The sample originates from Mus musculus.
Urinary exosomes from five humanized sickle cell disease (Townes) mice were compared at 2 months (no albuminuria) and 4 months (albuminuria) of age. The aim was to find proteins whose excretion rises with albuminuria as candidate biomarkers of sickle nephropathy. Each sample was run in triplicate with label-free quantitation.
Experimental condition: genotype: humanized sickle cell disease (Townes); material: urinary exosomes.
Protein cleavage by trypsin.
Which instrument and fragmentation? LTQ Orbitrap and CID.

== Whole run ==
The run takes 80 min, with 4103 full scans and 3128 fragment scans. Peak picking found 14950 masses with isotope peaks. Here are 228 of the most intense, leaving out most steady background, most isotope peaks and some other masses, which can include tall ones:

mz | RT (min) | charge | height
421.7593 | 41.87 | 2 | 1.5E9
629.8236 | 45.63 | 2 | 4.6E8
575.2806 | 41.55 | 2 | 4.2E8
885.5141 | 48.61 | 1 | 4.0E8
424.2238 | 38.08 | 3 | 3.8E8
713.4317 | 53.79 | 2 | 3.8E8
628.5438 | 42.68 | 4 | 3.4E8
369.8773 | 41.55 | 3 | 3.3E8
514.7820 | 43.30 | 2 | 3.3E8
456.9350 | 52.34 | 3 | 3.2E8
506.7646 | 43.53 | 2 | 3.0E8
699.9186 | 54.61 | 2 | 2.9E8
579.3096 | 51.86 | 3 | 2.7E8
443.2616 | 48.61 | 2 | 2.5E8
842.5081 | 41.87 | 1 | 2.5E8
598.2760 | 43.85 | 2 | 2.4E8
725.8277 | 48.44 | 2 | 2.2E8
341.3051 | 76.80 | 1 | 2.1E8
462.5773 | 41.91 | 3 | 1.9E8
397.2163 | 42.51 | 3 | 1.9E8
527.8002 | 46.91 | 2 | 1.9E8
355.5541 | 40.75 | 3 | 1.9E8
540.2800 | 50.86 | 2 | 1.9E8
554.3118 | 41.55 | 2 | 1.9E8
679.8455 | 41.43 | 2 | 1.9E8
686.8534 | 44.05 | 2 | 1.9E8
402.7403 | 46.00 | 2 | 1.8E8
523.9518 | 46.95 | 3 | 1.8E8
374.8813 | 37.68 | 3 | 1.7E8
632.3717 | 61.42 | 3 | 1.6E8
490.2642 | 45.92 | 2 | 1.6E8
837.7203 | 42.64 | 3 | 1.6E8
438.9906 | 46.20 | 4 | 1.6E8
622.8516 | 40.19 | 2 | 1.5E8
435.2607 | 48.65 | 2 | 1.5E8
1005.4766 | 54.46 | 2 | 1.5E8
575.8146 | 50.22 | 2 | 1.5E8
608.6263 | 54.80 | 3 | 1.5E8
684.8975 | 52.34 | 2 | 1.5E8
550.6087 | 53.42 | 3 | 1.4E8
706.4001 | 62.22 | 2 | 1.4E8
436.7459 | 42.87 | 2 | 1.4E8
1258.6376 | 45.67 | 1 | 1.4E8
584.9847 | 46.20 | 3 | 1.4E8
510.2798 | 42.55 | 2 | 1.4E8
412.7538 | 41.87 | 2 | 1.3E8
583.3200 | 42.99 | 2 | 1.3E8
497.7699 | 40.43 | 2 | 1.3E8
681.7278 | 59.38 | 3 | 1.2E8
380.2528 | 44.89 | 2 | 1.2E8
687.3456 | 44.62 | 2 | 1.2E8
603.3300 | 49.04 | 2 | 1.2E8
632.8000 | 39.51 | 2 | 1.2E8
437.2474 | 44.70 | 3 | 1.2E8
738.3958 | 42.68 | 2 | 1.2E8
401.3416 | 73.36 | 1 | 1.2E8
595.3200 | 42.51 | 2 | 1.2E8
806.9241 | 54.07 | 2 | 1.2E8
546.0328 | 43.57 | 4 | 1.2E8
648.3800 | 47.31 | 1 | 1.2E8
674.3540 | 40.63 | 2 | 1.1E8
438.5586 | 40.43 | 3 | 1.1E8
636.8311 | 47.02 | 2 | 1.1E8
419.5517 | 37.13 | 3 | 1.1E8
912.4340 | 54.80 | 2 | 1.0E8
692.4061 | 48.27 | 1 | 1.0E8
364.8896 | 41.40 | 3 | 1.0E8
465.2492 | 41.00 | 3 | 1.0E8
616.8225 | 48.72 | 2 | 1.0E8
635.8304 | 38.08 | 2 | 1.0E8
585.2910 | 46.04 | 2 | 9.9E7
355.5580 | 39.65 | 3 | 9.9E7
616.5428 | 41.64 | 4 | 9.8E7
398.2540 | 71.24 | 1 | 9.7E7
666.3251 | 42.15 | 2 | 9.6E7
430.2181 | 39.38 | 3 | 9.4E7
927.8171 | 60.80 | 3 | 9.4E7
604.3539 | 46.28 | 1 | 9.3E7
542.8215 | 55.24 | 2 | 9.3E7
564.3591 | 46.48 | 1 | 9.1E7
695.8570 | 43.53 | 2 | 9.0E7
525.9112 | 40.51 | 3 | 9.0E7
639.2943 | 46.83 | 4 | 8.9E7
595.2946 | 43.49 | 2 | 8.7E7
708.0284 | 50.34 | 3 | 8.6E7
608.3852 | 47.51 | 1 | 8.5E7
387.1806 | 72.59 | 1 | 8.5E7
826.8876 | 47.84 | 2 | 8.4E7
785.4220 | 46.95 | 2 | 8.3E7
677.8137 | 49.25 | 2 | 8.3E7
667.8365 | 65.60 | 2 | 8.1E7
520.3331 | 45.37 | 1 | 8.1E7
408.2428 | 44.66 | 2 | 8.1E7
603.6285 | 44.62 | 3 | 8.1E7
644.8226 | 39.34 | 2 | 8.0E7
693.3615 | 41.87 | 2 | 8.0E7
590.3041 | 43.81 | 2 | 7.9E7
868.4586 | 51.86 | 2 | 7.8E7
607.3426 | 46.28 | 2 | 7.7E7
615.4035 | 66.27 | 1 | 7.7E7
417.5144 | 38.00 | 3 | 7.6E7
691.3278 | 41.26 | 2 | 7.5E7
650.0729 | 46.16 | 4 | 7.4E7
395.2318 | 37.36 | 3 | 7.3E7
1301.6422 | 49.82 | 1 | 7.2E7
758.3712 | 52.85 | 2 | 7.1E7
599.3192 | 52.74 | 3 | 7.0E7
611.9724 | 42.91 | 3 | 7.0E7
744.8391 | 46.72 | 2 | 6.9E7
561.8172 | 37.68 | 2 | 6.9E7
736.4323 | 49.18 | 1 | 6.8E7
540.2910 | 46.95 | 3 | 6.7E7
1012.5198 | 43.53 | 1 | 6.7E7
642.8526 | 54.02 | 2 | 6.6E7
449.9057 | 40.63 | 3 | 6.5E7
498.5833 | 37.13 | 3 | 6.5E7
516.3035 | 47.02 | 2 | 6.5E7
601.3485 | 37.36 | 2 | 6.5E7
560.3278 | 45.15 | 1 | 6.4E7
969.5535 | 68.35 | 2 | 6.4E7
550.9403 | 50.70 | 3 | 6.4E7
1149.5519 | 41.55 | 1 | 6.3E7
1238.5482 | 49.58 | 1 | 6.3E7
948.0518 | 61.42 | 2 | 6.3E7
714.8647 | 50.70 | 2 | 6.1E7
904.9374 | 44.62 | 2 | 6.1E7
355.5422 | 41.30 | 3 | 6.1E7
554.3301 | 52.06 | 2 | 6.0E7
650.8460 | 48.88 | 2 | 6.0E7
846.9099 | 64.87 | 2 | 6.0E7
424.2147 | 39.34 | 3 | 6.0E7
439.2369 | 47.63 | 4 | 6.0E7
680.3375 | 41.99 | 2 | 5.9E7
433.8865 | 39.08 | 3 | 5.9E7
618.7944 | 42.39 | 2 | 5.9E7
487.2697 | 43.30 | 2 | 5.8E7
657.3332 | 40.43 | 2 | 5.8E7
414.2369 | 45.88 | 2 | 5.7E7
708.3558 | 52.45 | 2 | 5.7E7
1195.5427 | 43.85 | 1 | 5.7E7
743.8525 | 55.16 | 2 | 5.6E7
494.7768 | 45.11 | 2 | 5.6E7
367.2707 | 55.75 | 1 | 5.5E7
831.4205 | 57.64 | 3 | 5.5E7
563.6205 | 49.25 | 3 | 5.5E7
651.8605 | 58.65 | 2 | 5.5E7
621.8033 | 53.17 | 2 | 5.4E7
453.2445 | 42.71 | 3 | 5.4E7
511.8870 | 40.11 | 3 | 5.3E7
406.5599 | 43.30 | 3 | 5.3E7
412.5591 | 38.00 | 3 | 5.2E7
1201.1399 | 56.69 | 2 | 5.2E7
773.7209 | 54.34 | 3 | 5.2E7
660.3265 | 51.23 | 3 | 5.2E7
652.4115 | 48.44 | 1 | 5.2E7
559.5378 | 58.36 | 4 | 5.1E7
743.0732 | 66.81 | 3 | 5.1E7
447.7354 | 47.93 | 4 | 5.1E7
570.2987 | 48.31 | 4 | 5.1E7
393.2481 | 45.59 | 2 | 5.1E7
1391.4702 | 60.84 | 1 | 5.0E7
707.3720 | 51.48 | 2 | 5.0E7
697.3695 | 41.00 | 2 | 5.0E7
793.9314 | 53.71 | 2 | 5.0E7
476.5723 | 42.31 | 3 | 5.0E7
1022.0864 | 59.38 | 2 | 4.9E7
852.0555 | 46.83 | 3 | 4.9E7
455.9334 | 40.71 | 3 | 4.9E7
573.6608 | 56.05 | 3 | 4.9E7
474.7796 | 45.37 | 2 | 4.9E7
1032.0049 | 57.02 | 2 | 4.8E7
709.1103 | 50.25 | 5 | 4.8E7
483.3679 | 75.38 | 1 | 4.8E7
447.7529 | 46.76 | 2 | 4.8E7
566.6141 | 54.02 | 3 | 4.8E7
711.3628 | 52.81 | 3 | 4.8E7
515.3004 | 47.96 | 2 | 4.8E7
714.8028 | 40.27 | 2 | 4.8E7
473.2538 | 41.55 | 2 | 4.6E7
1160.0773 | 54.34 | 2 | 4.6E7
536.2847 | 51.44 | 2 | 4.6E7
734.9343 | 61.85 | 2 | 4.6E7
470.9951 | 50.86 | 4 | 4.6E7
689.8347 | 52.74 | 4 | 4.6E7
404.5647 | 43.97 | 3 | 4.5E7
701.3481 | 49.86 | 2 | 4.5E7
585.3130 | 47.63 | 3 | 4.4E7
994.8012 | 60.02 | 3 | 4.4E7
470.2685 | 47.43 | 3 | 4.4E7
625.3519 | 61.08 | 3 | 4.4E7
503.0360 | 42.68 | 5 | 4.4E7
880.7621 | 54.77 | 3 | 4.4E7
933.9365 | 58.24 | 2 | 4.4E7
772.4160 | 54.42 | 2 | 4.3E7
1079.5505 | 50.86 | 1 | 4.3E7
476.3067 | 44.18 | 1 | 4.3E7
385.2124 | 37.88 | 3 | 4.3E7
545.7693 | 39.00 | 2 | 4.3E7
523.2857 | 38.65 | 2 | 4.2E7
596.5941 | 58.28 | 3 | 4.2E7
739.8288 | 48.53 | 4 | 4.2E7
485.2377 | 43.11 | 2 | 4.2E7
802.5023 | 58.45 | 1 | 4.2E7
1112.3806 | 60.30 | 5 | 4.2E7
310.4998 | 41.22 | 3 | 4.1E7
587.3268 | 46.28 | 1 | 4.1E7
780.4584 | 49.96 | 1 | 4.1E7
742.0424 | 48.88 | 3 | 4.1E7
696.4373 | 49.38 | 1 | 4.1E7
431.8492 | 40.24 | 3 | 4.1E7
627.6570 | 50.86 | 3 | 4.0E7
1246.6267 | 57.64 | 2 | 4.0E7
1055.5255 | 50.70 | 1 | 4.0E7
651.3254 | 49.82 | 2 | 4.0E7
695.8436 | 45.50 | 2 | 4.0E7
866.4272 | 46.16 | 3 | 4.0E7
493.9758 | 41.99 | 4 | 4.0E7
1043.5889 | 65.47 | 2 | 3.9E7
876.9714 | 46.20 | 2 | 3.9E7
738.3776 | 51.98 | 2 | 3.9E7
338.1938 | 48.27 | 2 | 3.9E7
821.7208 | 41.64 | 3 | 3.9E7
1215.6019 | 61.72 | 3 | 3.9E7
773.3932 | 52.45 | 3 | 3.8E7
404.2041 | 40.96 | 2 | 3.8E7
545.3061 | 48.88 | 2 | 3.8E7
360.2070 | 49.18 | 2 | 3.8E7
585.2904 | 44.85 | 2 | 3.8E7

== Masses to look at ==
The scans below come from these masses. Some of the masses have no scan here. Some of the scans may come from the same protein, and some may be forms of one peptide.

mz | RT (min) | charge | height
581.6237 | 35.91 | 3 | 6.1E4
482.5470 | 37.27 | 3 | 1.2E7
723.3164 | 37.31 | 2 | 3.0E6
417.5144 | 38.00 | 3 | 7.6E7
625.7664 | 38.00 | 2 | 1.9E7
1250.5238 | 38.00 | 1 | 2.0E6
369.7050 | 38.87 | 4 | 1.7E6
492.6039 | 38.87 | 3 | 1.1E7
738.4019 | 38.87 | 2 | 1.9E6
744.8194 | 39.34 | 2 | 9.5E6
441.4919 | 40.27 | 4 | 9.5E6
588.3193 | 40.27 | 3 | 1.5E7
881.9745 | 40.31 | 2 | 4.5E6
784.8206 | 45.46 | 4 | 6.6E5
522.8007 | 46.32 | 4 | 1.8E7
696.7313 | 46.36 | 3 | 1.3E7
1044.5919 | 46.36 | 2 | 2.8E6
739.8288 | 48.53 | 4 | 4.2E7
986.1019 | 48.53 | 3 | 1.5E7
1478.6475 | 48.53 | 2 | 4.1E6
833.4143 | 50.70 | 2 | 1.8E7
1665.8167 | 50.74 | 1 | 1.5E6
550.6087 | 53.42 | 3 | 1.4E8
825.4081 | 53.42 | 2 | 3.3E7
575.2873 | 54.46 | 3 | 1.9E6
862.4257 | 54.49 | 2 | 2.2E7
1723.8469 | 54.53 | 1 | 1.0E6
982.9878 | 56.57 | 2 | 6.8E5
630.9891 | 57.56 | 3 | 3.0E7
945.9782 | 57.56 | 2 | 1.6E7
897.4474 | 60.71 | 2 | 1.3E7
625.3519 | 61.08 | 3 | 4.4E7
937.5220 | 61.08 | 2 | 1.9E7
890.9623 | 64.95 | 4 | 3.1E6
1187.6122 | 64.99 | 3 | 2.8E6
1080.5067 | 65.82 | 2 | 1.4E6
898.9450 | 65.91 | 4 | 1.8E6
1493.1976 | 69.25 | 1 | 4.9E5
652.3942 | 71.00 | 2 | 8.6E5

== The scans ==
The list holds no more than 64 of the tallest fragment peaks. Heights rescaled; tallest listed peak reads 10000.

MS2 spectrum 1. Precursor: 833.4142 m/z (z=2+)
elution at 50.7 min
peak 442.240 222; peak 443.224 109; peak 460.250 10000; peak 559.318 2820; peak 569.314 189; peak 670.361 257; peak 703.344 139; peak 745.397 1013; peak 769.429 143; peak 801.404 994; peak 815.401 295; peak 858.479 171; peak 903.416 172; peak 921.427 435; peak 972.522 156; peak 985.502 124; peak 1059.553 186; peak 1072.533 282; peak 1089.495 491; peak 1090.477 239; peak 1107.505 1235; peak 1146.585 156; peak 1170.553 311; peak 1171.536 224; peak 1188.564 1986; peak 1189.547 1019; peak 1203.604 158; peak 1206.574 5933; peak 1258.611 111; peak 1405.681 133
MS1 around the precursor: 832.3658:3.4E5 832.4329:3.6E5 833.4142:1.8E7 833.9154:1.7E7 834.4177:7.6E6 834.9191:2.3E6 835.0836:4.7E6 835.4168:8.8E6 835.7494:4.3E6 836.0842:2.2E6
Possible sequences:
* VFDTGSSNLWVPSTR: 0.99
Source protein: Napsin-A (Napsa, O09043)
Interpreted peaks: 460.250: y4 | 559.318: y5 +V | 745.397: y6 +W | 858.479: y7 +L | 972.522: y8 +N | 1059.553: y9 +S | 1146.585: y10 +S | 1203.604: y11 +G | 921.427: b9 | 1107.505: b10 +W | 1206.574: b11 +V | 442.240: y4-H2O | 443.224: y4-NH3 | 903.416: b9-H2O | 1089.495: b10-H2O | 1090.477: b10-NH3 | 1188.564: b11-H2O | 1189.547: b11-NH3

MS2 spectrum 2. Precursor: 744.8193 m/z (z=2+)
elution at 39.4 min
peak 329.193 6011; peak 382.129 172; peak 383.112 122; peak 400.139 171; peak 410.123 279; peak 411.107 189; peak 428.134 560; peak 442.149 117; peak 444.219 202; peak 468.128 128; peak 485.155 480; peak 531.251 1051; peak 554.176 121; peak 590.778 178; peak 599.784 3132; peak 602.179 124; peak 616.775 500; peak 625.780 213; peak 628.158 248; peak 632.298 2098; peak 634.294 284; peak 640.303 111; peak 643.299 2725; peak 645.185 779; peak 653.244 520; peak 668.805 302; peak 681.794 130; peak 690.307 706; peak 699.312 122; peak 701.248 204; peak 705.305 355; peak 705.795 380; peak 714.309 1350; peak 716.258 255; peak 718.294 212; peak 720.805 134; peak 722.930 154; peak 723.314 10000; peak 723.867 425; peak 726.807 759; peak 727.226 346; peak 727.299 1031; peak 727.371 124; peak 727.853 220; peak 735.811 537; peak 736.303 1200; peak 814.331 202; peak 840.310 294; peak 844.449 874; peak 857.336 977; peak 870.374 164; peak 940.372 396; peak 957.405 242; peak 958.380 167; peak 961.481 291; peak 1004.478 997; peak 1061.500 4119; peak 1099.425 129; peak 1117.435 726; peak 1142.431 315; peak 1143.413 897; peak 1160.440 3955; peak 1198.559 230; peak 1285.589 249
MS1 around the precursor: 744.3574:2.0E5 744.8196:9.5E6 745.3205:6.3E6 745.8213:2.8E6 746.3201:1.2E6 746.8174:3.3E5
Possible sequences:
* (+43.01)-C(+57.02)SHGC(+57.02)VLTSDGPR: 0.90
Source protein: Pro-epidermal growth factor (Egf, P01132)
Interpreted peaks: 329.193: y3 +GPR | 444.219: y4 +D | 531.251: y5 +S | 632.298: y6 +T | 844.449: y8 +VL | 1004.478: y9 +C(+57.02) | 1061.500: y10 +G | 1198.559: y11 +H | 599.784: y11(2+) | 1285.589: y12 +S | 643.299: y12(2+) | 428.134: b3 +(+43.01)-C(+57.02)SH | 485.155: b4 +G | 645.185: b5 +C(+57.02) | 857.336: b7 +VL | 958.380: b8 +T | 1160.440: b10 +SD | 727.371: y7-H2O | 590.778: y11-H2O(2+) | 634.294: y12-H2O(2+) | 410.123: b3-H2O | 940.372: b8-H2O | 1142.431: b10-H2O | 400.139: a3 | 735.811: precursor-H2O(2+) | 736.303: precursor-NH3(2+) | 442.149: internal SHGC(+57.02)

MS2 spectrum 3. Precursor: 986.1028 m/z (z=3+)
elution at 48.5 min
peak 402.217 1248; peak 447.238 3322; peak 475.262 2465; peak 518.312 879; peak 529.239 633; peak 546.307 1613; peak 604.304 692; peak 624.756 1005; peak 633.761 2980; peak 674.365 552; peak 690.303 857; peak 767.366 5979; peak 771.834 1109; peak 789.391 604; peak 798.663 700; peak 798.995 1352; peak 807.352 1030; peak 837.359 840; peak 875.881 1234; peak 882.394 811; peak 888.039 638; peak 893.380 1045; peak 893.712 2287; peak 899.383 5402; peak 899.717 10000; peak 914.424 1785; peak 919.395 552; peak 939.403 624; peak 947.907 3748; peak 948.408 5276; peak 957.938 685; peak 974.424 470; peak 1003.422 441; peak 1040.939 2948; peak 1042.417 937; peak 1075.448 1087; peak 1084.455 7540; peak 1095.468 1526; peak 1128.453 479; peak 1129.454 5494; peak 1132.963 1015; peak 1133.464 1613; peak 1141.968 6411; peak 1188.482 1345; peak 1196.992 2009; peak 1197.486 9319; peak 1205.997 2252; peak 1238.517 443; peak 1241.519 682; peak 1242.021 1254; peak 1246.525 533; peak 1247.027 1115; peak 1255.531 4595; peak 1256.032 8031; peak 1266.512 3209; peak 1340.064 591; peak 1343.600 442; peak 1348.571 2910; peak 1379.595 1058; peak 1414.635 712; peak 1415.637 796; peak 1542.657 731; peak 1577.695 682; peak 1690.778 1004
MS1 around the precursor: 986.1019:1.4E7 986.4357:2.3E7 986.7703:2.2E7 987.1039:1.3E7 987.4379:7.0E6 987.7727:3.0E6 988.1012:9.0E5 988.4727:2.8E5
Possible sequences:
* LFWVQDSGEGSHAYIHSC(+57.02)DYEGGSVR: 0.99
Source protein: Pro-epidermal growth factor (Egf, P01132)
Interpreted peaks: 475.262: y5 | 604.304: y6 +E | 767.366: y7 +Y | 882.394: y8 +D | 1042.417: y9 +C(+57.02) | 1129.454: y10 +S | 1266.512: y11 +H | 633.761: y11(2+) | 1379.595: y12 +I | 690.303: y12(2+) | 1542.657: y13 +Y | 771.834: y13(2+) | 807.352: y14(2+) +A | 875.881: y15(2+) +H | 919.395: y16(2+) +S | 947.907: y17(2+) +G | 1040.939: y19(2+) +GE | 1084.455: y20(2+) +S | 1141.968: y21(2+) +D | 1205.997: y22(2+) +Q | 1255.531: y23(2+) +V | 837.359: y23(3+) | 1348.571: y24(2+) +W | 899.383: y24(3+) | 948.408: y25(3+) +F | 447.238: b3 +LFW | 546.307: b4 +V | 674.365: b5 +Q | 789.391: b6 +D | 1343.600: b12 | 1414.635: b13 +A | 1577.695: b14 +Y | 1690.778: b15 +I | 914.424: b16(2+) +H | 957.938: b17(2+) +S | 1095.468: b19(2+) +C(+57.02)D | 1241.519: b21(2+) +YE | 624.756: y11-H2O(2+) | 939.403: y17-NH3(2+) | 1003.422: y18-H2O(2+) | 1075.448: y20-H2O(2+) | 1132.963: y21-H2O(2+) | 1133.464: y21-NH3(2+) | 1196.992: y22-H2O(2+) | 1197.486: y22-NH3(2+) | 1246.525: y23-H2O(2+) | 1247.027: y23-NH3(2+) | 1340.064: y24-NH3(2+) | 518.312: a4 | 529.239: internal WVQD | 899.717: y24(3+) iso1 | 1242.021: b21(2+) iso1 | 1256.032: y23(2+) iso1 | 1415.637: b13 iso1

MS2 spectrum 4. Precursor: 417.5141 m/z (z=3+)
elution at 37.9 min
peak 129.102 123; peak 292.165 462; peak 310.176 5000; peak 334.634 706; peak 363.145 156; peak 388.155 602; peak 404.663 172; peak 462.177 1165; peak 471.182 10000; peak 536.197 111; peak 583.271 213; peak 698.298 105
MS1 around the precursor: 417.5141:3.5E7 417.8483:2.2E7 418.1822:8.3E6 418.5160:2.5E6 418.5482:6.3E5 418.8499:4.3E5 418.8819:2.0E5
Possible sequences:
* HMHFDGTDYK: 0.90
Source protein: Pro-epidermal growth factor (Egf, P01132)
Interpreted peaks: 310.176: y2 +YK | 583.271: y5 +GTD | 698.298: y6 +D | 334.634: b5(2+) | 363.145: b6(2+) +G | 471.182: b8(2+) +TD | 129.102: y1-H2O | 292.165: y2-H2O | 388.155: b3-H2O | 404.663: b7-H2O(2+) | 462.177: b8-H2O(2+)

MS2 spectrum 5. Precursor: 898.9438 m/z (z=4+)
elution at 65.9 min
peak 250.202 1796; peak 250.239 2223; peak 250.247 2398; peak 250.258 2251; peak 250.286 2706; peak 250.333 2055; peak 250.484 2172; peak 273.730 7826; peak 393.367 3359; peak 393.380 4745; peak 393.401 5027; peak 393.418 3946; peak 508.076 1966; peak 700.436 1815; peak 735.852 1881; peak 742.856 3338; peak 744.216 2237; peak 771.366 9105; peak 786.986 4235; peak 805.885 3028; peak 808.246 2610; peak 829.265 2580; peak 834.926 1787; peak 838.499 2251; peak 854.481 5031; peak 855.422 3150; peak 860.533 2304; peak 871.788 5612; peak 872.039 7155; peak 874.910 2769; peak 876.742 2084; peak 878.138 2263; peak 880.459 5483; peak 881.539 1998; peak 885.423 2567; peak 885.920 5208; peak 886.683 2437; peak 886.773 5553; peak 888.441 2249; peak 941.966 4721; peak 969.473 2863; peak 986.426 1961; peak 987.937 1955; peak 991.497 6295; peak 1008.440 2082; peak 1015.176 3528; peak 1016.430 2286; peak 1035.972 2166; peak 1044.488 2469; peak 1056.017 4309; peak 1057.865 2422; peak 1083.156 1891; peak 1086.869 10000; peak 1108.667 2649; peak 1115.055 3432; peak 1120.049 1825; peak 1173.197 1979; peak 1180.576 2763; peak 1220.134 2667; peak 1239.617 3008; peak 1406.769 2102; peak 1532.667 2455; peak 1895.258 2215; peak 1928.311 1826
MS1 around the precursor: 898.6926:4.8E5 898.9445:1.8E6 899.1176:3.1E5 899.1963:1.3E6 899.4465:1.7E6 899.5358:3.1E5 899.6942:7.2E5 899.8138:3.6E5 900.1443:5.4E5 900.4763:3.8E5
Possible sequences: unknown

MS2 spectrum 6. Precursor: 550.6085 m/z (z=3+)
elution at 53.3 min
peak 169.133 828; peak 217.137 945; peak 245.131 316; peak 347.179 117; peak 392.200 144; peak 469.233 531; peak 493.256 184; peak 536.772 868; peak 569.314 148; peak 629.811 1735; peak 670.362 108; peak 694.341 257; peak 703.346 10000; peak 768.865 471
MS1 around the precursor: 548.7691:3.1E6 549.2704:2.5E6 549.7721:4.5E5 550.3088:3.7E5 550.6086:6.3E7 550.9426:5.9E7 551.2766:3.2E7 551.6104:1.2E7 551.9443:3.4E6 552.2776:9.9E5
Possible sequences:
* LMFWSSEVTGSLHR: 0.99
Source protein: Pro-epidermal growth factor (Egf, P01132)
Interpreted peaks: 569.314: y5 | 670.362: y6 +T | 493.256: y9(2+) +SEV | 536.772: y10(2+) +S | 629.811: y11(2+) +W | 703.346: y12(2+) +F | 469.233: y12(3+) | 768.865: y13(2+) +M | 245.131: b2 +LM | 392.200: b3 +F | 694.341: y12-H2O(2+) | 217.137: a2

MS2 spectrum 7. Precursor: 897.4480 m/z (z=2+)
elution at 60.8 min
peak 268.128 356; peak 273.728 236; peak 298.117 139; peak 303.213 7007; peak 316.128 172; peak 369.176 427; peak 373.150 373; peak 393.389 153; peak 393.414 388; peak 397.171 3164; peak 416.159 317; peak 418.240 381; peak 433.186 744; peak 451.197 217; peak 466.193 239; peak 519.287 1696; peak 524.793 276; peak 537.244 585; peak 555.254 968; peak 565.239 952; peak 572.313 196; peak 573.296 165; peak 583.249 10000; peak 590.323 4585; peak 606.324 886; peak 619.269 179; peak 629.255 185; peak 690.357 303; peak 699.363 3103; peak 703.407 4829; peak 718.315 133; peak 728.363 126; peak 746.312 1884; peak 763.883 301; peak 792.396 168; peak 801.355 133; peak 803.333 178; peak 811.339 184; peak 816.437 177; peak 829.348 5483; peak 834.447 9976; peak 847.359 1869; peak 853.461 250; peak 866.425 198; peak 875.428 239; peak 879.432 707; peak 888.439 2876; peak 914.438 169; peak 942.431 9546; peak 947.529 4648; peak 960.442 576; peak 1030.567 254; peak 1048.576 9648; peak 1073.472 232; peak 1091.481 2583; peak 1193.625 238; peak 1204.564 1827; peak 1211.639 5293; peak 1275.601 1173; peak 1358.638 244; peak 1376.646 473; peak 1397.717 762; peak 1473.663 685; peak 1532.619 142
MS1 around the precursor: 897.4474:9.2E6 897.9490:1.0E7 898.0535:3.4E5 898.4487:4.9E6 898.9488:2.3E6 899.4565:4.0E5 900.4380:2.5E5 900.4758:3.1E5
Possible sequences:
* IN(-17.03)GEWYTIMLATDKR: 0.75
Source protein: Major urinary protein 20 (Mup20, Q5FW60), if the peptide is right
Interpreted peaks: 303.213: y2 +KR | 418.240: y3 +D | 519.287: y4 +T | 590.323: y5 +A | 703.407: y6 +L | 834.447: y7 +M | 947.529: y8 +I | 1048.576: y9 +T | 524.793: y9(2+) | 1211.639: y10 +Y | 606.324: y10(2+) | 1397.717: y11 +W | 699.363: y11(2+) | 763.883: y12(2+) +E | 792.396: y13(2+) +G | 268.128: b3 +IN(-17.03)G | 397.171: b4 +E | 583.249: b5 +W | 746.312: b6 +Y | 847.359: b7 +T | 960.442: b8 +I | 1091.481: b9 +M | 1204.564: b10 +L | 1275.601: b11 +A | 1376.646: b12 +T | 572.313: y5-H2O | 573.296: y5-NH3 | 816.437: y7-H2O | 1030.567: y9-H2O | 1193.625: y10-H2O | 690.357: y11-H2O(2+) | 565.239: b5-H2O | 829.348: b7-H2O | 942.431: b8-H2O | 1073.472: b9-H2O | 1358.638: b12-H2O | 1473.663: b13-H2O | 369.176: a4 | 555.254: a5 | 718.315: a6 | 888.439: precursor-H2O(2+) | 298.117: internal EW-H2O | 316.128: internal EW | 373.150: internal GEW | 433.186: internal WYT-H2O | 451.197: internal WYT

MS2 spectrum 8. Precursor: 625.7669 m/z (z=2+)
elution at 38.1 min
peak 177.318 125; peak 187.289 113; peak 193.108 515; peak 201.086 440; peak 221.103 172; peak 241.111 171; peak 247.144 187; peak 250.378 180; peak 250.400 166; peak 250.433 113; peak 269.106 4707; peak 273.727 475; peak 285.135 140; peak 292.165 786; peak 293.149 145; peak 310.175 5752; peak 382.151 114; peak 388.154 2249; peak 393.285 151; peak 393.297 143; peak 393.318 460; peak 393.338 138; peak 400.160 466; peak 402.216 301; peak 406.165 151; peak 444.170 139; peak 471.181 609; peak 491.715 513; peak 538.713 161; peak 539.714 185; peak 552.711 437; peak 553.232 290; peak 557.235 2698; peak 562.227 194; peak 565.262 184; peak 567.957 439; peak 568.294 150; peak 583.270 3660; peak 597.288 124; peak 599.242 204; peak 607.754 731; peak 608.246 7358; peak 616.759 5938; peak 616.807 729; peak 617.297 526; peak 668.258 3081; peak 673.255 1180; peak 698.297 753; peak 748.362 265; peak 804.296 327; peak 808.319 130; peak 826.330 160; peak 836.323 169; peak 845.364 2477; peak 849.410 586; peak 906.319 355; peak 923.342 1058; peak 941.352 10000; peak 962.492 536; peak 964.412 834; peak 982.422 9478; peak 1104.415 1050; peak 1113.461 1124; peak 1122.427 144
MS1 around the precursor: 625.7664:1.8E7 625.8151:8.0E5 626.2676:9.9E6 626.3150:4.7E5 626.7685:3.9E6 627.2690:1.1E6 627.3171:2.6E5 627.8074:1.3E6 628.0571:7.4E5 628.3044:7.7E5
The same neutral mass as scan 4, in a different charge state and at about the same time. The peaks in common include scan 4's b8(2+), y2, y5 and y6.
Possible sequences:
* HMHFDGTDYK: 0.99
Source protein: Pro-epidermal growth factor (Egf, P01132)
Interpreted peaks: 310.175: y2 +YK | 583.270: y5 +GTD | 698.297: y6 +D | 845.364: y7 +F | 982.422: y8 +H | 491.715: y8(2+) | 1113.461: y9 +M | 557.235: y9(2+) | 269.106: b2 +HM | 406.165: b3 +H | 553.232: b4 +F | 668.258: b5 +D | 826.330: b7 +GT | 941.352: b8 +D | 471.181: b8(2+) | 1104.415: b9 +Y | 552.711: b9(2+) | 292.165: y2-H2O | 293.149: y2-NH3 | 565.262: y5-H2O | 964.412: y8-H2O | 388.154: b3-H2O | 808.319: b7-H2O | 923.342: b8-H2O | 241.111: a2 | 616.759: precursor-H2O(2+) | 285.135: internal HF | 400.160: internal HFD

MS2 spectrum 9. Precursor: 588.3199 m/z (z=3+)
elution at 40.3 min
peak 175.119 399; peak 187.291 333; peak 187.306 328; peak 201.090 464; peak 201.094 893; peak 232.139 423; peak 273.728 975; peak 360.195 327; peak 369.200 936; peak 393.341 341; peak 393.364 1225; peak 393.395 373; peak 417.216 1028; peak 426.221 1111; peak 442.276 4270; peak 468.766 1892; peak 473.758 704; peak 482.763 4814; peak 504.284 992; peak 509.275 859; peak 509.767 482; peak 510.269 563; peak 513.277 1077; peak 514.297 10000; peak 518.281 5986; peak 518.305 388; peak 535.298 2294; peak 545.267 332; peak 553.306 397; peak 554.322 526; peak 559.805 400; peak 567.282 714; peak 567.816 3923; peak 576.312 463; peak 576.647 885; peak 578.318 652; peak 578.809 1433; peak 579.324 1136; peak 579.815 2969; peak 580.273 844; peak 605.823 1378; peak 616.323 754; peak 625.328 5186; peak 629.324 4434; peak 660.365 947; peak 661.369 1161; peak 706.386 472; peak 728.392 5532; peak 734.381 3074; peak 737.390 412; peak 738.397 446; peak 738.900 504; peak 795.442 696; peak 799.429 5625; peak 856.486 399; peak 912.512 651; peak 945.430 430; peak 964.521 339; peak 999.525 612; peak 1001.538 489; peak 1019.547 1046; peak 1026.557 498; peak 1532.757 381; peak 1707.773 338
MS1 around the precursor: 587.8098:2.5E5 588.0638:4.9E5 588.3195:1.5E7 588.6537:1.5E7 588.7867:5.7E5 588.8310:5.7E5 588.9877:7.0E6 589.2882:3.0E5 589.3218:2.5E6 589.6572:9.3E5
Possible sequences:
* SSLKHPSNIAVDPIER: 0.99
Source protein: Pro-epidermal growth factor (Egf, P01132)
Interpreted peaks: 175.119: y1 +R | 514.297: y4 +PIE | 629.324: y5 +D | 728.392: y6 +V | 799.429: y7 +A | 912.512: y8 +I | 1026.557: y9 +N | 605.823: y11(2+) +PS | 738.397: y13(2+) +KH | 553.306: b5 | 737.390: b7 +PS | 369.200: b7(2+) | 426.221: b8(2+) +N | 964.521: b9 +I | 482.763: b9(2+) | 518.281: b10(2+) +A | 567.816: b11(2+) +V | 625.328: b12(2+) +D | 535.298: b5-H2O | 360.195: b7-H2O(2+) | 417.216: b8-H2O(2+) | 473.758: b9-H2O(2+) | 509.275: b10-H2O(2+) | 509.767: b10-NH3(2+) | 616.323: b12-H2O(2+) | 510.269: b10-NH3(2+) iso1 | 738.900: y13(2+) iso1

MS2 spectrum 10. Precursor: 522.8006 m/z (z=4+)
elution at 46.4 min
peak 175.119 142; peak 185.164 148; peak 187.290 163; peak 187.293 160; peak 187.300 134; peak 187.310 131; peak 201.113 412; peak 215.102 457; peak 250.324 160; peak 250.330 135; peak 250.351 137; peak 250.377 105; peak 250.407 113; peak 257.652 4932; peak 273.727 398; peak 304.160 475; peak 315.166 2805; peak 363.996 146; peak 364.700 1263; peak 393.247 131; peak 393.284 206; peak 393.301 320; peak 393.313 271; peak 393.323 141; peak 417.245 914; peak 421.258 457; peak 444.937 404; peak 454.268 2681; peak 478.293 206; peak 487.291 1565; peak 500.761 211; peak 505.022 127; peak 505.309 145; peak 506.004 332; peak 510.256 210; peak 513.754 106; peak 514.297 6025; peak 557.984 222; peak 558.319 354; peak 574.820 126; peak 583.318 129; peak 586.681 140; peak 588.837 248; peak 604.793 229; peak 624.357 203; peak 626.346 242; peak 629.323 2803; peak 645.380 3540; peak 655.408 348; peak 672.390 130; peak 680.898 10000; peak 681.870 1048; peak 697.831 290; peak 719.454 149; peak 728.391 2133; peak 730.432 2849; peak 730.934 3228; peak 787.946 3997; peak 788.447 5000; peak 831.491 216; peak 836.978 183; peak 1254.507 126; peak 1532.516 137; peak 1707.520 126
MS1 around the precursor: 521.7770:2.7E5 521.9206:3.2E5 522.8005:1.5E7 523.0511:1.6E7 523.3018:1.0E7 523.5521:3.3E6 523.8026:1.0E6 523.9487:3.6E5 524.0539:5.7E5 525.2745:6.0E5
Against scan 9, the neutral mass is about 325.24 Da heavier. The peaks in common include scan 9's y1, y4, y5 and y6. Moved by the same mass, divided by the ion's charge: scan 9's b8(2+) to 588.837 (b11(2+) here), b9(2+) to 645.380 (b12(2+) here), b10(2+) to 680.898 (b13(2+) here), b11(2+) to 730.432 (b14(2+) here), b12(2+) to 787.946 (b15(2+) here).
Possible sequences:
* VLLSSLKHPSNIAVDPIER: 0.90
Source protein: Pro-epidermal growth factor (Egf, P01132)
Interpreted peaks: 175.119: y1 +R | 304.160: y2 +E | 417.245: y3 +I | 514.297: y4 +P | 257.652: y4(2+) | 629.323: y5 +D | 315.166: y5(2+) | 728.391: y6 +V | 364.700: y6(2+) | 588.837: b11(2+) | 645.380: b12(2+) +I | 680.898: b13(2+) +A | 454.268: b13(3+) | 730.432: b14(2+) +V | 487.291: b14(3+) | 787.946: b15(2+) +D | 557.984: b16(3+) +P | 672.390: b13-NH3(2+) | 185.164: a2 | 215.102: internal VD | 558.319: b16(3+) iso1 | 730.934: b14(2+) iso1 | 788.447: b15(2+) iso1

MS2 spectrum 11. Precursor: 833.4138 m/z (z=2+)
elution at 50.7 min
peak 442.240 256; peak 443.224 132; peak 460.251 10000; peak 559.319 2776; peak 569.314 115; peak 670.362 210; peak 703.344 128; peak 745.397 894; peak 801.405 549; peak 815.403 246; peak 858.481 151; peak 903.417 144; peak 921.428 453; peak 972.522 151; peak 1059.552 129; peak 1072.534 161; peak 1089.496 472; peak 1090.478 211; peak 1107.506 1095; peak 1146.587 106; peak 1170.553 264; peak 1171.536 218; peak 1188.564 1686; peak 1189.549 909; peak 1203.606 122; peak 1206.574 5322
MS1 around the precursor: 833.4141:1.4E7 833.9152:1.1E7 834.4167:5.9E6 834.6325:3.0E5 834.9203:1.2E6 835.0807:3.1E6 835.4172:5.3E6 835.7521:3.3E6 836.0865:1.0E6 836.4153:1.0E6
Against scan 6, the neutral mass is about 16.01 Da heavier. Shared peaks include scan 6's y5, y6 and y12(2+).
Possible sequences:
* LM(+15.99)FWSSEVTGSLHR: 0.90
Source protein: Pro-epidermal growth factor (Egf, P01132)
Interpreted peaks: 569.314: y5 | 670.362: y6 +T | 1072.534: y10 | 703.344: y12(2+) +FW | 801.405: precursor-CH4SO(2+)

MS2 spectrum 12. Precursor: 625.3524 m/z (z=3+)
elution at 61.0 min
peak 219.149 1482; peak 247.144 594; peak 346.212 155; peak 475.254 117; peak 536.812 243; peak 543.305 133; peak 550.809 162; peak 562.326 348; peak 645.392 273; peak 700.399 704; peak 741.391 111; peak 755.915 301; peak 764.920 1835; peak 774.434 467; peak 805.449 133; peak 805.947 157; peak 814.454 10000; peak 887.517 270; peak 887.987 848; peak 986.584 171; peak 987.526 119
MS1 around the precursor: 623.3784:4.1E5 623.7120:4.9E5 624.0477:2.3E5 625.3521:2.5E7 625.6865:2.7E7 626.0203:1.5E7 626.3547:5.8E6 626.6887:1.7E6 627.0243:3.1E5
Possible sequences:
* VFVEYIHVLENSLALK: 0.99
Source protein: Major urinary protein 20 (Mup20, Q5FW60)
Interpreted peaks: 645.392: y6 | 774.434: y7 +E | 887.517: y8 +L | 986.584: y9 +V | 562.326: y10(2+) +H | 700.399: y12(2+) +YI | 764.920: y13(2+) +E | 814.454: y14(2+) +V | 543.305: y14(3+) | 887.987: y15(2+) +F | 247.144: b2 +VF | 346.212: b3 +V | 475.254: b4 +E | 987.526: b8 | 550.809: b9(2+) +L | 755.915: y13-H2O(2+) | 805.449: y14-H2O(2+) | 805.947: y14-NH3(2+) | 219.149: a2

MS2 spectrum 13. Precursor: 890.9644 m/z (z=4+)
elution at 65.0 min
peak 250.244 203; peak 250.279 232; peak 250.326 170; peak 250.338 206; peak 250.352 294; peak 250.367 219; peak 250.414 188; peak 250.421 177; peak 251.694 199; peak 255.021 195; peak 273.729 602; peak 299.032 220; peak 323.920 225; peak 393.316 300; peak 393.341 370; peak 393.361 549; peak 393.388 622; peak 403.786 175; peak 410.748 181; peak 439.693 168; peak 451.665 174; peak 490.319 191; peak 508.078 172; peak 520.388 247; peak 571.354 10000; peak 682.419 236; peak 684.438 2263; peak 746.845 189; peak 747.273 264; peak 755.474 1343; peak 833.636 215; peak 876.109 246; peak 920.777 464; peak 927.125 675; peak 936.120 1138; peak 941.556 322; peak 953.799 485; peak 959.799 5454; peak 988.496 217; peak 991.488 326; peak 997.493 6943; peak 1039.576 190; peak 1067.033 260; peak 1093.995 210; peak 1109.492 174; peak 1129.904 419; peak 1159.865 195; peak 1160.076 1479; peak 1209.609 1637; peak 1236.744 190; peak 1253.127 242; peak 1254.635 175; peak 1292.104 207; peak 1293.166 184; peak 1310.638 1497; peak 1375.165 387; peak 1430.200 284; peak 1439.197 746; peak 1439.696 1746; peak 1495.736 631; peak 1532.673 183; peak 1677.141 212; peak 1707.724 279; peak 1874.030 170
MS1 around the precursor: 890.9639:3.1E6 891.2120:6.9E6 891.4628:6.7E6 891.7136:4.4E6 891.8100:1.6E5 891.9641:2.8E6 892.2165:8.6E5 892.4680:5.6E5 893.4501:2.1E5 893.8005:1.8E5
Possible sequences:
* LIQNDVGHPFSLAVFEDHLWVSDWAIPSVIR: 0.90
Source protein: Pro-epidermal growth factor (Egf, P01132)
Interpreted peaks: 571.354: y5 | 684.438: y6 +I | 755.474: y7 +A | 941.556: y8 +W | 1067.033: b19(2+) | 1160.076: b20(2+) +W | 1209.609: b21(2+) +V | 1253.127: b22(2+) +S | 1310.638: b23(2+) +D | 936.120: b24(3+) +W | 1439.197: b25(2+) +A | 959.799: b25(3+) | 1495.736: b26(2+) +I | 997.493: b26(3+) | 1430.200: b25-H2O(2+) | 1439.696: b25(2+) iso1

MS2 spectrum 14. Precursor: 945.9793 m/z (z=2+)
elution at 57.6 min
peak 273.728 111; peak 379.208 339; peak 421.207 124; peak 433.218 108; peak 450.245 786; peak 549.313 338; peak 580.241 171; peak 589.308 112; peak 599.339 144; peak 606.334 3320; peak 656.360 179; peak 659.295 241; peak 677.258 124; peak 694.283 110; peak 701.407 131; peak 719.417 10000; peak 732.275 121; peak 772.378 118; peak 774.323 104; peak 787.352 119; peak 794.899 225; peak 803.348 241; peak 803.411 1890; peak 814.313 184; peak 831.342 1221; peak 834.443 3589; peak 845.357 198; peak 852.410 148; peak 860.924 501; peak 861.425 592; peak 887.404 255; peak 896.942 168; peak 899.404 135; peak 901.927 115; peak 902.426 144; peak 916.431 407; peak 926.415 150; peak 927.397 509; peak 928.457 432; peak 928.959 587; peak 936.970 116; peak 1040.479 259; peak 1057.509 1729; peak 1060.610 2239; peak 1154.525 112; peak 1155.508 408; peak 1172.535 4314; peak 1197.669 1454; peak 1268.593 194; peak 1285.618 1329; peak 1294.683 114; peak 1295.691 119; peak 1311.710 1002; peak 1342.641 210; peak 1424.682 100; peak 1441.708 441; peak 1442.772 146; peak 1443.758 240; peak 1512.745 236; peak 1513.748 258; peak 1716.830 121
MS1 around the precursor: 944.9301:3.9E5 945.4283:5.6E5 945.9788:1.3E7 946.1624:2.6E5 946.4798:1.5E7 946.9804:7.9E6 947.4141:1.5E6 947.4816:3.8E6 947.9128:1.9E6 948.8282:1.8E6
Possible sequences:
* VADYMNHLIDIGVAGFR: 0.99
Source protein: Pancreatic alpha-amylase 2a5 (Amy2a5, P00688) (or a close relative)
Interpreted peaks: 379.208: y3 +GFR | 450.245: y4 +A | 549.313: y5 +V | 606.334: y6 +G | 719.417: y7 +I | 834.443: y8 +D | 1060.610: y10 +LI | 1197.669: y11 +H | 599.339: y11(2+) | 1311.710: y12 +N | 656.360: y12(2+) | 803.411: y14(2+) +YM | 860.924: y15(2+) +D | 580.241: b5 | 694.283: b6 +N | 831.342: b7 +H | 1057.509: b9 +LI | 1172.535: b10 +D | 1285.618: b11 +I | 1342.641: b12 +G | 1441.708: b13 +V | 1512.745: b14 +A | 1716.830: b16 +GF | 433.218: y4-NH3 | 589.308: y6-NH3 | 1294.683: y12-NH3 | 794.899: y14-NH3(2+) | 852.410: y15-NH3(2+) | 677.258: b6-NH3 | 814.313: b7-NH3 | 926.415: b8-H2O | 927.397: b8-NH3 | 1040.479: b9-NH3 | 1154.525: b10-H2O | 1155.508: b10-NH3 | 1268.593: b11-NH3 | 1424.682: b13-NH3 | 803.348: a7 | 936.970: precursor-H2O(2+) | 861.425: y15(2+) iso1 | 1295.691: y12-NH3 iso1 | 1513.748: b14 iso1

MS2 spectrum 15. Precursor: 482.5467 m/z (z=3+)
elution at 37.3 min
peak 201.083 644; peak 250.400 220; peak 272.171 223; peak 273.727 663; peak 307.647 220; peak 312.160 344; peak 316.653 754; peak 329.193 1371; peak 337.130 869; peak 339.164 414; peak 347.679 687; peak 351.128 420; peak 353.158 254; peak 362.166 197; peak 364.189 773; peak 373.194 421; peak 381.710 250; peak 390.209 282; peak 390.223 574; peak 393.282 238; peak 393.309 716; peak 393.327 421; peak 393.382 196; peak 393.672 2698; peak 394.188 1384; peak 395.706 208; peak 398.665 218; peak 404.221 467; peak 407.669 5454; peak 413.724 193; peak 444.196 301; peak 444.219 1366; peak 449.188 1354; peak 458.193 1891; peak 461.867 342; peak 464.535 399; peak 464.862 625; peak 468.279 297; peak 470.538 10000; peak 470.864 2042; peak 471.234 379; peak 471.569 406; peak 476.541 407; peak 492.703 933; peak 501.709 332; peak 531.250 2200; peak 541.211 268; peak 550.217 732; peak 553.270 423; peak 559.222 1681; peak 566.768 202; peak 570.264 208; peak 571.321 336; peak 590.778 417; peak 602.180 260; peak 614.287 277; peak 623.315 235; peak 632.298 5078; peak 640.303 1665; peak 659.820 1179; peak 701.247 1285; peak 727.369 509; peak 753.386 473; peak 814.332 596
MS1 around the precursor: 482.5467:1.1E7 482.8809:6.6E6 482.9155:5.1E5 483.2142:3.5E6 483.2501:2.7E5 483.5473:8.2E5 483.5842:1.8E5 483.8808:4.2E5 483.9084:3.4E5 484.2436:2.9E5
Against scan 2, the neutral mass is about 43.01 Da lighter. Recurring here: scan 2's y3, y4, y5 and y6. Shifted by that mass: that scan's b5 to 602.180, b7 to 814.332.
Possible sequences:
* C(+57.02)SHGC(+57.02)VLTSDGPR: 0.99
Source protein: Pro-epidermal growth factor (Egf, P01132)
Interpreted peaks: 272.171: y2 +PR | 329.193: y3 +G | 444.219: y4 +D | 531.250: y5 +S | 632.298: y6 +T | 316.653: y6(2+) | 373.194: y7(2+) +L | 602.180: b5 | 701.247: b6 +V | 351.128: b6(2+) | 814.332: b7 +L | 407.669: b7(2+) | 458.193: b8(2+) +T | 501.709: b9(2+) +S | 559.222: b10(2+) +D | 614.287: y6-H2O | 307.647: y6-H2O(2+) | 727.369: y7-H2O | 364.189: y7-H2O(2+) | 413.724: y8-H2O(2+) | 590.778: y11-H2O(2+) | 398.665: b7-H2O(2+) | 449.188: b8-H2O(2+) | 492.703: b9-H2O(2+) | 550.217: b10-H2O(2+) | 476.541: precursor-H2O(3+)
Probably co-isolated: KIEDHAISYTNR/3 at m/z 482.92, with 390.209: y3 | 553.270: y4 | 623.315: b5 | 640.303: y5 | 753.386: y6

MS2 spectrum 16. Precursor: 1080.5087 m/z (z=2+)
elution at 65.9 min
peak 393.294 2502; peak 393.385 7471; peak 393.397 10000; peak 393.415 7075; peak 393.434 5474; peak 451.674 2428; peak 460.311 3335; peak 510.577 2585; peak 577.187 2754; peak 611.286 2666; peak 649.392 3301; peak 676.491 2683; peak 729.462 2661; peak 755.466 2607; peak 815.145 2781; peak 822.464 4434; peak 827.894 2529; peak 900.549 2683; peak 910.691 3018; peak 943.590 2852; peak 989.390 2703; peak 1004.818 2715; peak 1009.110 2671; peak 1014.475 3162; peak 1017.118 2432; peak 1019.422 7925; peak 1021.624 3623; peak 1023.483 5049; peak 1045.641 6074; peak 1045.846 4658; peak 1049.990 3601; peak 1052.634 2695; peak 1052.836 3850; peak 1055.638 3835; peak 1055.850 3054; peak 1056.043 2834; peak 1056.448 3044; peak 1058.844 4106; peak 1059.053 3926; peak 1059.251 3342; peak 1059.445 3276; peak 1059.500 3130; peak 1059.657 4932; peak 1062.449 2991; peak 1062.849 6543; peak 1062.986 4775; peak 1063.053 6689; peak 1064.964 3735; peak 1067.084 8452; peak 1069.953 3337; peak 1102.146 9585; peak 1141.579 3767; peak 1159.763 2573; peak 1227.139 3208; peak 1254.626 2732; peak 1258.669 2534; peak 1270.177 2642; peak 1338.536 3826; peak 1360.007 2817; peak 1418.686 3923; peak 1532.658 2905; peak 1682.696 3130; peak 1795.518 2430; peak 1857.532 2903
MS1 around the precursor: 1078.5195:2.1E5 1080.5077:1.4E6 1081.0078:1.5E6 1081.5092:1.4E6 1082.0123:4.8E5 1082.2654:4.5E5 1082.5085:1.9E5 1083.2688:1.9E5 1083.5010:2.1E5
Possible sequences:
* (+43.01)-AGIYYMNYDGFNTFSILK: 0.30
Source protein: Major urinary protein 3 (Mup3, P04939), if the peptide is right
Interpreted peaks: 460.311: y4 | 822.464: y7 +NTF | 1141.579: y10 +DGF | 1418.686: y12 +NY | 1023.483: y17(2+) | 611.286: b5 | 1019.422: b8 +MNY | 1338.536: b11 +DGF | 1014.475: y17-H2O(2+) | 1682.696: b14-H2O

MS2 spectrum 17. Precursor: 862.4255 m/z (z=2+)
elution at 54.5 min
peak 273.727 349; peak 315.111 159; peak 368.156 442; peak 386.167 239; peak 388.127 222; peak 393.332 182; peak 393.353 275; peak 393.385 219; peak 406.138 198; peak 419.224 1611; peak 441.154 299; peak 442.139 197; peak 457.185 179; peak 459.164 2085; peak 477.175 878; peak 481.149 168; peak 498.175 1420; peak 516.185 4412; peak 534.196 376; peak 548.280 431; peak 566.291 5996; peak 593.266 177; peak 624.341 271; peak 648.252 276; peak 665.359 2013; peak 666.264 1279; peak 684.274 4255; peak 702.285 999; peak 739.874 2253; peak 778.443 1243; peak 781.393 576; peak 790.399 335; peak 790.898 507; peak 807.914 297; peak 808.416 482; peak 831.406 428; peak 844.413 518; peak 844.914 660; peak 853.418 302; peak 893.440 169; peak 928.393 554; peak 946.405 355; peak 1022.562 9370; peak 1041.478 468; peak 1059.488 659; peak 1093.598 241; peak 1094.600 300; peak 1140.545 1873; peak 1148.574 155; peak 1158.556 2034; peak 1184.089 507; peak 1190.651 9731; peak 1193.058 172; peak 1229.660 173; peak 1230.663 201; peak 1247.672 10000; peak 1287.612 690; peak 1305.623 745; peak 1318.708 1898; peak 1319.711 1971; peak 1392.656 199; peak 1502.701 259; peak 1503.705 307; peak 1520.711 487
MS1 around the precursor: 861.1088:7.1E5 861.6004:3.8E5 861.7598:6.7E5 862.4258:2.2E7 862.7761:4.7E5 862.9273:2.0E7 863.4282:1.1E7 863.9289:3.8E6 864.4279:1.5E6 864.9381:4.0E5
Possible sequences:
* SGTC(+57.02)AGPAPFLVFSQGK: 0.99
Source protein: Pro-epidermal growth factor (Egf, P01132)
Interpreted peaks: 419.224: y4 | 566.291: y5 +F | 665.359: y6 +V | 778.443: y7 +L | 1022.562: y9 +PF | 1093.598: y10 +A | 1190.651: y11 +P | 1247.672: y12 +G | 624.341: y12(2+) | 1318.708: y13 +A | 739.874: y14(2+) +C(+57.02) | 790.399: y15(2+) +T | 406.138: b4 | 477.175: b5 +A | 534.196: b6 +G | 702.285: b8 +PA | 946.405: b10 +PF | 1059.488: b11 +L | 1158.556: b12 +V | 1305.623: b13 +F | 1392.656: b14 +S | 1520.711: b15 +Q | 548.280: y5-H2O | 1229.660: y12-H2O | 781.393: y15-H2O(2+) | 388.127: b4-H2O | 459.164: b5-H2O | 516.185: b6-H2O | 684.274: b8-H2O | 928.393: b10-H2O | 1041.478: b11-H2O | 1140.545: b12-H2O | 1287.612: b13-H2O | 1502.701: b15-H2O | 853.418: precursor-H2O(2+) | 790.898: y15(2+) iso1 | 1094.600: y10 iso1 | 1230.663: y12-H2O iso1 | 1319.711: y13 iso1 | 1503.705: b15-H2O iso1

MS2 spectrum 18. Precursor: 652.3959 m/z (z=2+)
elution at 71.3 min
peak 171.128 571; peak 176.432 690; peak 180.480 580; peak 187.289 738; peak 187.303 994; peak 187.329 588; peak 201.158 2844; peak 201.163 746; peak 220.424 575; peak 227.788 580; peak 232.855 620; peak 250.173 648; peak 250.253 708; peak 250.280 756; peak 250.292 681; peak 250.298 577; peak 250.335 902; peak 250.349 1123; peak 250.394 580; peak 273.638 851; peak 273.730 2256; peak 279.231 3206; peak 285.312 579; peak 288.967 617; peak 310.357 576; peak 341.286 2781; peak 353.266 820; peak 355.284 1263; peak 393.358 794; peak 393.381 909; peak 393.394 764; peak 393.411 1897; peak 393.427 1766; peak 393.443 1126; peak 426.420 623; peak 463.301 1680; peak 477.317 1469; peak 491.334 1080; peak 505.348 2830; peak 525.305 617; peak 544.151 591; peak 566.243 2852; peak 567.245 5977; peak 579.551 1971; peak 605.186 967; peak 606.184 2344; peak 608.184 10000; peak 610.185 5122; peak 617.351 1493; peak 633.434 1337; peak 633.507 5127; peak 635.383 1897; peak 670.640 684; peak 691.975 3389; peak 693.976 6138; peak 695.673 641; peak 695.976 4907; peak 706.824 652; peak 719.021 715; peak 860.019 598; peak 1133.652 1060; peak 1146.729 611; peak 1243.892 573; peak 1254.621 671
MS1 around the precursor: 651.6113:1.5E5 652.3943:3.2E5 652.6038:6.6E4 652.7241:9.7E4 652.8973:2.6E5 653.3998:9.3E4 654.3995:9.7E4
Possible sequences: none found

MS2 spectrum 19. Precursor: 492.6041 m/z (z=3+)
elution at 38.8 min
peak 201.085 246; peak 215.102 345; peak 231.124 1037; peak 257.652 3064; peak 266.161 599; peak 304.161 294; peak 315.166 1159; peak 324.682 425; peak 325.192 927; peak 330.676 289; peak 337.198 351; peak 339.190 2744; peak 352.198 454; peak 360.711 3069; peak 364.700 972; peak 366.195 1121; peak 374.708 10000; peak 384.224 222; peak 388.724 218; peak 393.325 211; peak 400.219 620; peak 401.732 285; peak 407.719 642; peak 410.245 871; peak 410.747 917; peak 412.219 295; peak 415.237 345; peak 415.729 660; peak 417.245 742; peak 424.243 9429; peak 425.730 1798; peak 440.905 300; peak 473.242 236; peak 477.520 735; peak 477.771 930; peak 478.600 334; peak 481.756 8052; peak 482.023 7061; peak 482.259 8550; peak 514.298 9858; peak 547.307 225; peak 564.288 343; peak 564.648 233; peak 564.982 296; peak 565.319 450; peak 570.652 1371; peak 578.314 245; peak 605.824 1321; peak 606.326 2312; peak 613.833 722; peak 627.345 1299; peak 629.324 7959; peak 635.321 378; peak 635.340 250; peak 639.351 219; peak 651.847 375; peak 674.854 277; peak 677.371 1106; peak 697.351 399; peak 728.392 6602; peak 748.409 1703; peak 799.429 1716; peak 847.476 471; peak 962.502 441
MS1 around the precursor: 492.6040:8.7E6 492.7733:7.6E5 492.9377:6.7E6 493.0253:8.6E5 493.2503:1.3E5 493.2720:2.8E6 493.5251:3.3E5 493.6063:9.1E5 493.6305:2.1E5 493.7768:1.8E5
Relative to scan 9, this peptide measures about 287.15 Da lighter. Shared peaks include that scan's y4, y5, y6, y7 and y11(2+). Shifted by that mass, divided by the ion's charge: that scan's b5 to 266.161 (b2 here), b9 to 677.371 (b6 here), b9(2+) to 339.190 (b6(2+) here), b10(2+) to 374.708 (b7(2+) here), b11(2+) to 424.243 (b8(2+) here).
Possible sequences:
* KHPSNIAVDPIER: 0.99
Source protein: Pro-epidermal growth factor (Egf, P01132)
Interpreted peaks: 304.161: y2 +ER | 417.245: y3 +I | 514.298: y4 +P | 257.652: y4(2+) | 629.324: y5 +D | 315.166: y5(2+) | 728.392: y6 +V | 364.700: y6(2+) | 799.429: y7 +A | 400.219: y7(2+) | 605.824: y11(2+) | 266.161: b2 +KH | 564.288: b5 +PSN | 677.371: b6 +I | 339.190: b6(2+) | 748.409: b7 +A | 374.708: b7(2+) | 847.476: b8 +V | 424.243: b8(2+) | 962.502: b9 +D | 481.756: b9(2+) | 330.676: b6-NH3(2+) | 366.195: b7-NH3(2+) | 415.237: b8-H2O(2+) | 415.729: b8-NH3(2+) | 473.242: b9-NH3(2+) | 578.314: b11-NH3(2+) | 215.102: internal VD | 412.219: internal PSNI | 482.259: b9(2+) iso1

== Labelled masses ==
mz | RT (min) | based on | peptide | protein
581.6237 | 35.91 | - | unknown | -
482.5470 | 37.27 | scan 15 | C(+57.02)SHGC(+57.02)VLTSDGPR | Egf
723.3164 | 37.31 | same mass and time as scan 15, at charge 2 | C(+57.02)SHGC(+57.02)VLTSDGPR | Egf
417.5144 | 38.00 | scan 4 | HMHFDGTDYK | Egf
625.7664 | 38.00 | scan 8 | HMHFDGTDYK | Egf
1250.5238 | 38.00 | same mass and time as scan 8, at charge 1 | HMHFDGTDYK | Egf
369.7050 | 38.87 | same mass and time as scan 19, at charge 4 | KHPSNIAVDPIER | Egf
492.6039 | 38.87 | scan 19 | KHPSNIAVDPIER | Egf
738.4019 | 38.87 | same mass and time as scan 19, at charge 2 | KHPSNIAVDPIER | Egf
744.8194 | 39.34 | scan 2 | (+43.01)-C(+57.02)SHGC(+57.02)VLTSDGPR | Egf
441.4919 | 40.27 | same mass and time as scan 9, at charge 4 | SSLKHPSNIAVDPIER | Egf
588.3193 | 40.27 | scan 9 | SSLKHPSNIAVDPIER | Egf
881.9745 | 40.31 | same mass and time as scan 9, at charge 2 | SSLKHPSNIAVDPIER | Egf
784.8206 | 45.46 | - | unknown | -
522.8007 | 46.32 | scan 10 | VLLSSLKHPSNIAVDPIER | Egf
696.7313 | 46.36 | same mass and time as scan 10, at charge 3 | VLLSSLKHPSNIAVDPIER | Egf
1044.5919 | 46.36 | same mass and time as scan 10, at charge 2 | VLLSSLKHPSNIAVDPIER | Egf
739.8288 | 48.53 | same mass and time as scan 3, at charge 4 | LFWVQDSGEGSHAYIHSC(+57.02)DYEGGSVR | Egf
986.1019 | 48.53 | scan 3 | LFWVQDSGEGSHAYIHSC(+57.02)DYEGGSVR | Egf
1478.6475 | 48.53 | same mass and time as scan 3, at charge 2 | LFWVQDSGEGSHAYIHSC(+57.02)DYEGGSVR | Egf
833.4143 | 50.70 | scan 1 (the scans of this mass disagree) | VFDTGSSNLWVPSTR | Napsa
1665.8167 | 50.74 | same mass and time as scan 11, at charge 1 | LM(+15.99)FWSSEVTGSLHR | Egf
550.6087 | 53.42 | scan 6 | LMFWSSEVTGSLHR | Egf
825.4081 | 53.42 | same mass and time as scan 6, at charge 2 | LMFWSSEVTGSLHR | Egf
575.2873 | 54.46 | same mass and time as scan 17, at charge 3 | SGTC(+57.02)AGPAPFLVFSQGK | Egf
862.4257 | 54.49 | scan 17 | SGTC(+57.02)AGPAPFLVFSQGK | Egf
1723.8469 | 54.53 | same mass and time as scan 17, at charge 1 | SGTC(+57.02)AGPAPFLVFSQGK | Egf
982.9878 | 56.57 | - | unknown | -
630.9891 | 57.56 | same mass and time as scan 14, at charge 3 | VADYMNHLIDIGVAGFR | Amy2a5 (or a close relative)
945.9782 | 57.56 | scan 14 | VADYMNHLIDIGVAGFR | Amy2a5 (or a close relative)
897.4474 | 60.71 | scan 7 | IN(-17.03)GEWYTIMLATDKR (uncertain) | Mup20, if the peptide is right
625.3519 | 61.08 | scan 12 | VFVEYIHVLENSLALK | Mup20
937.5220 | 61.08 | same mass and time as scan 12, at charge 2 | VFVEYIHVLENSLALK | Mup20
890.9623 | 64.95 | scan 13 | LIQNDVGHPFSLAVFEDHLWVSDWAIPSVIR | Egf
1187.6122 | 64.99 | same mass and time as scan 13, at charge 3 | LIQNDVGHPFSLAVFEDHLWVSDWAIPSVIR | Egf
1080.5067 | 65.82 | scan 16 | (+43.01)-AGIYYMNYDGFNTFSILK (only a guess) | Mup3, if the peptide is right
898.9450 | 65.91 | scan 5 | unknown | -
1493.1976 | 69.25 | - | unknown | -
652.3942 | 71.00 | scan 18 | unknown | -

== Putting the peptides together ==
- Scans 2, 3, 4, 6, 8, 9, 10, 11, 13, 15, 17 and 19: 9 peptides of Pro-epidermal growth factor (Egf, P01132). These scans cover residues 45-61, 159-191, 220-245, 414-426, 501-510 and 685-715 of its 1217 residues.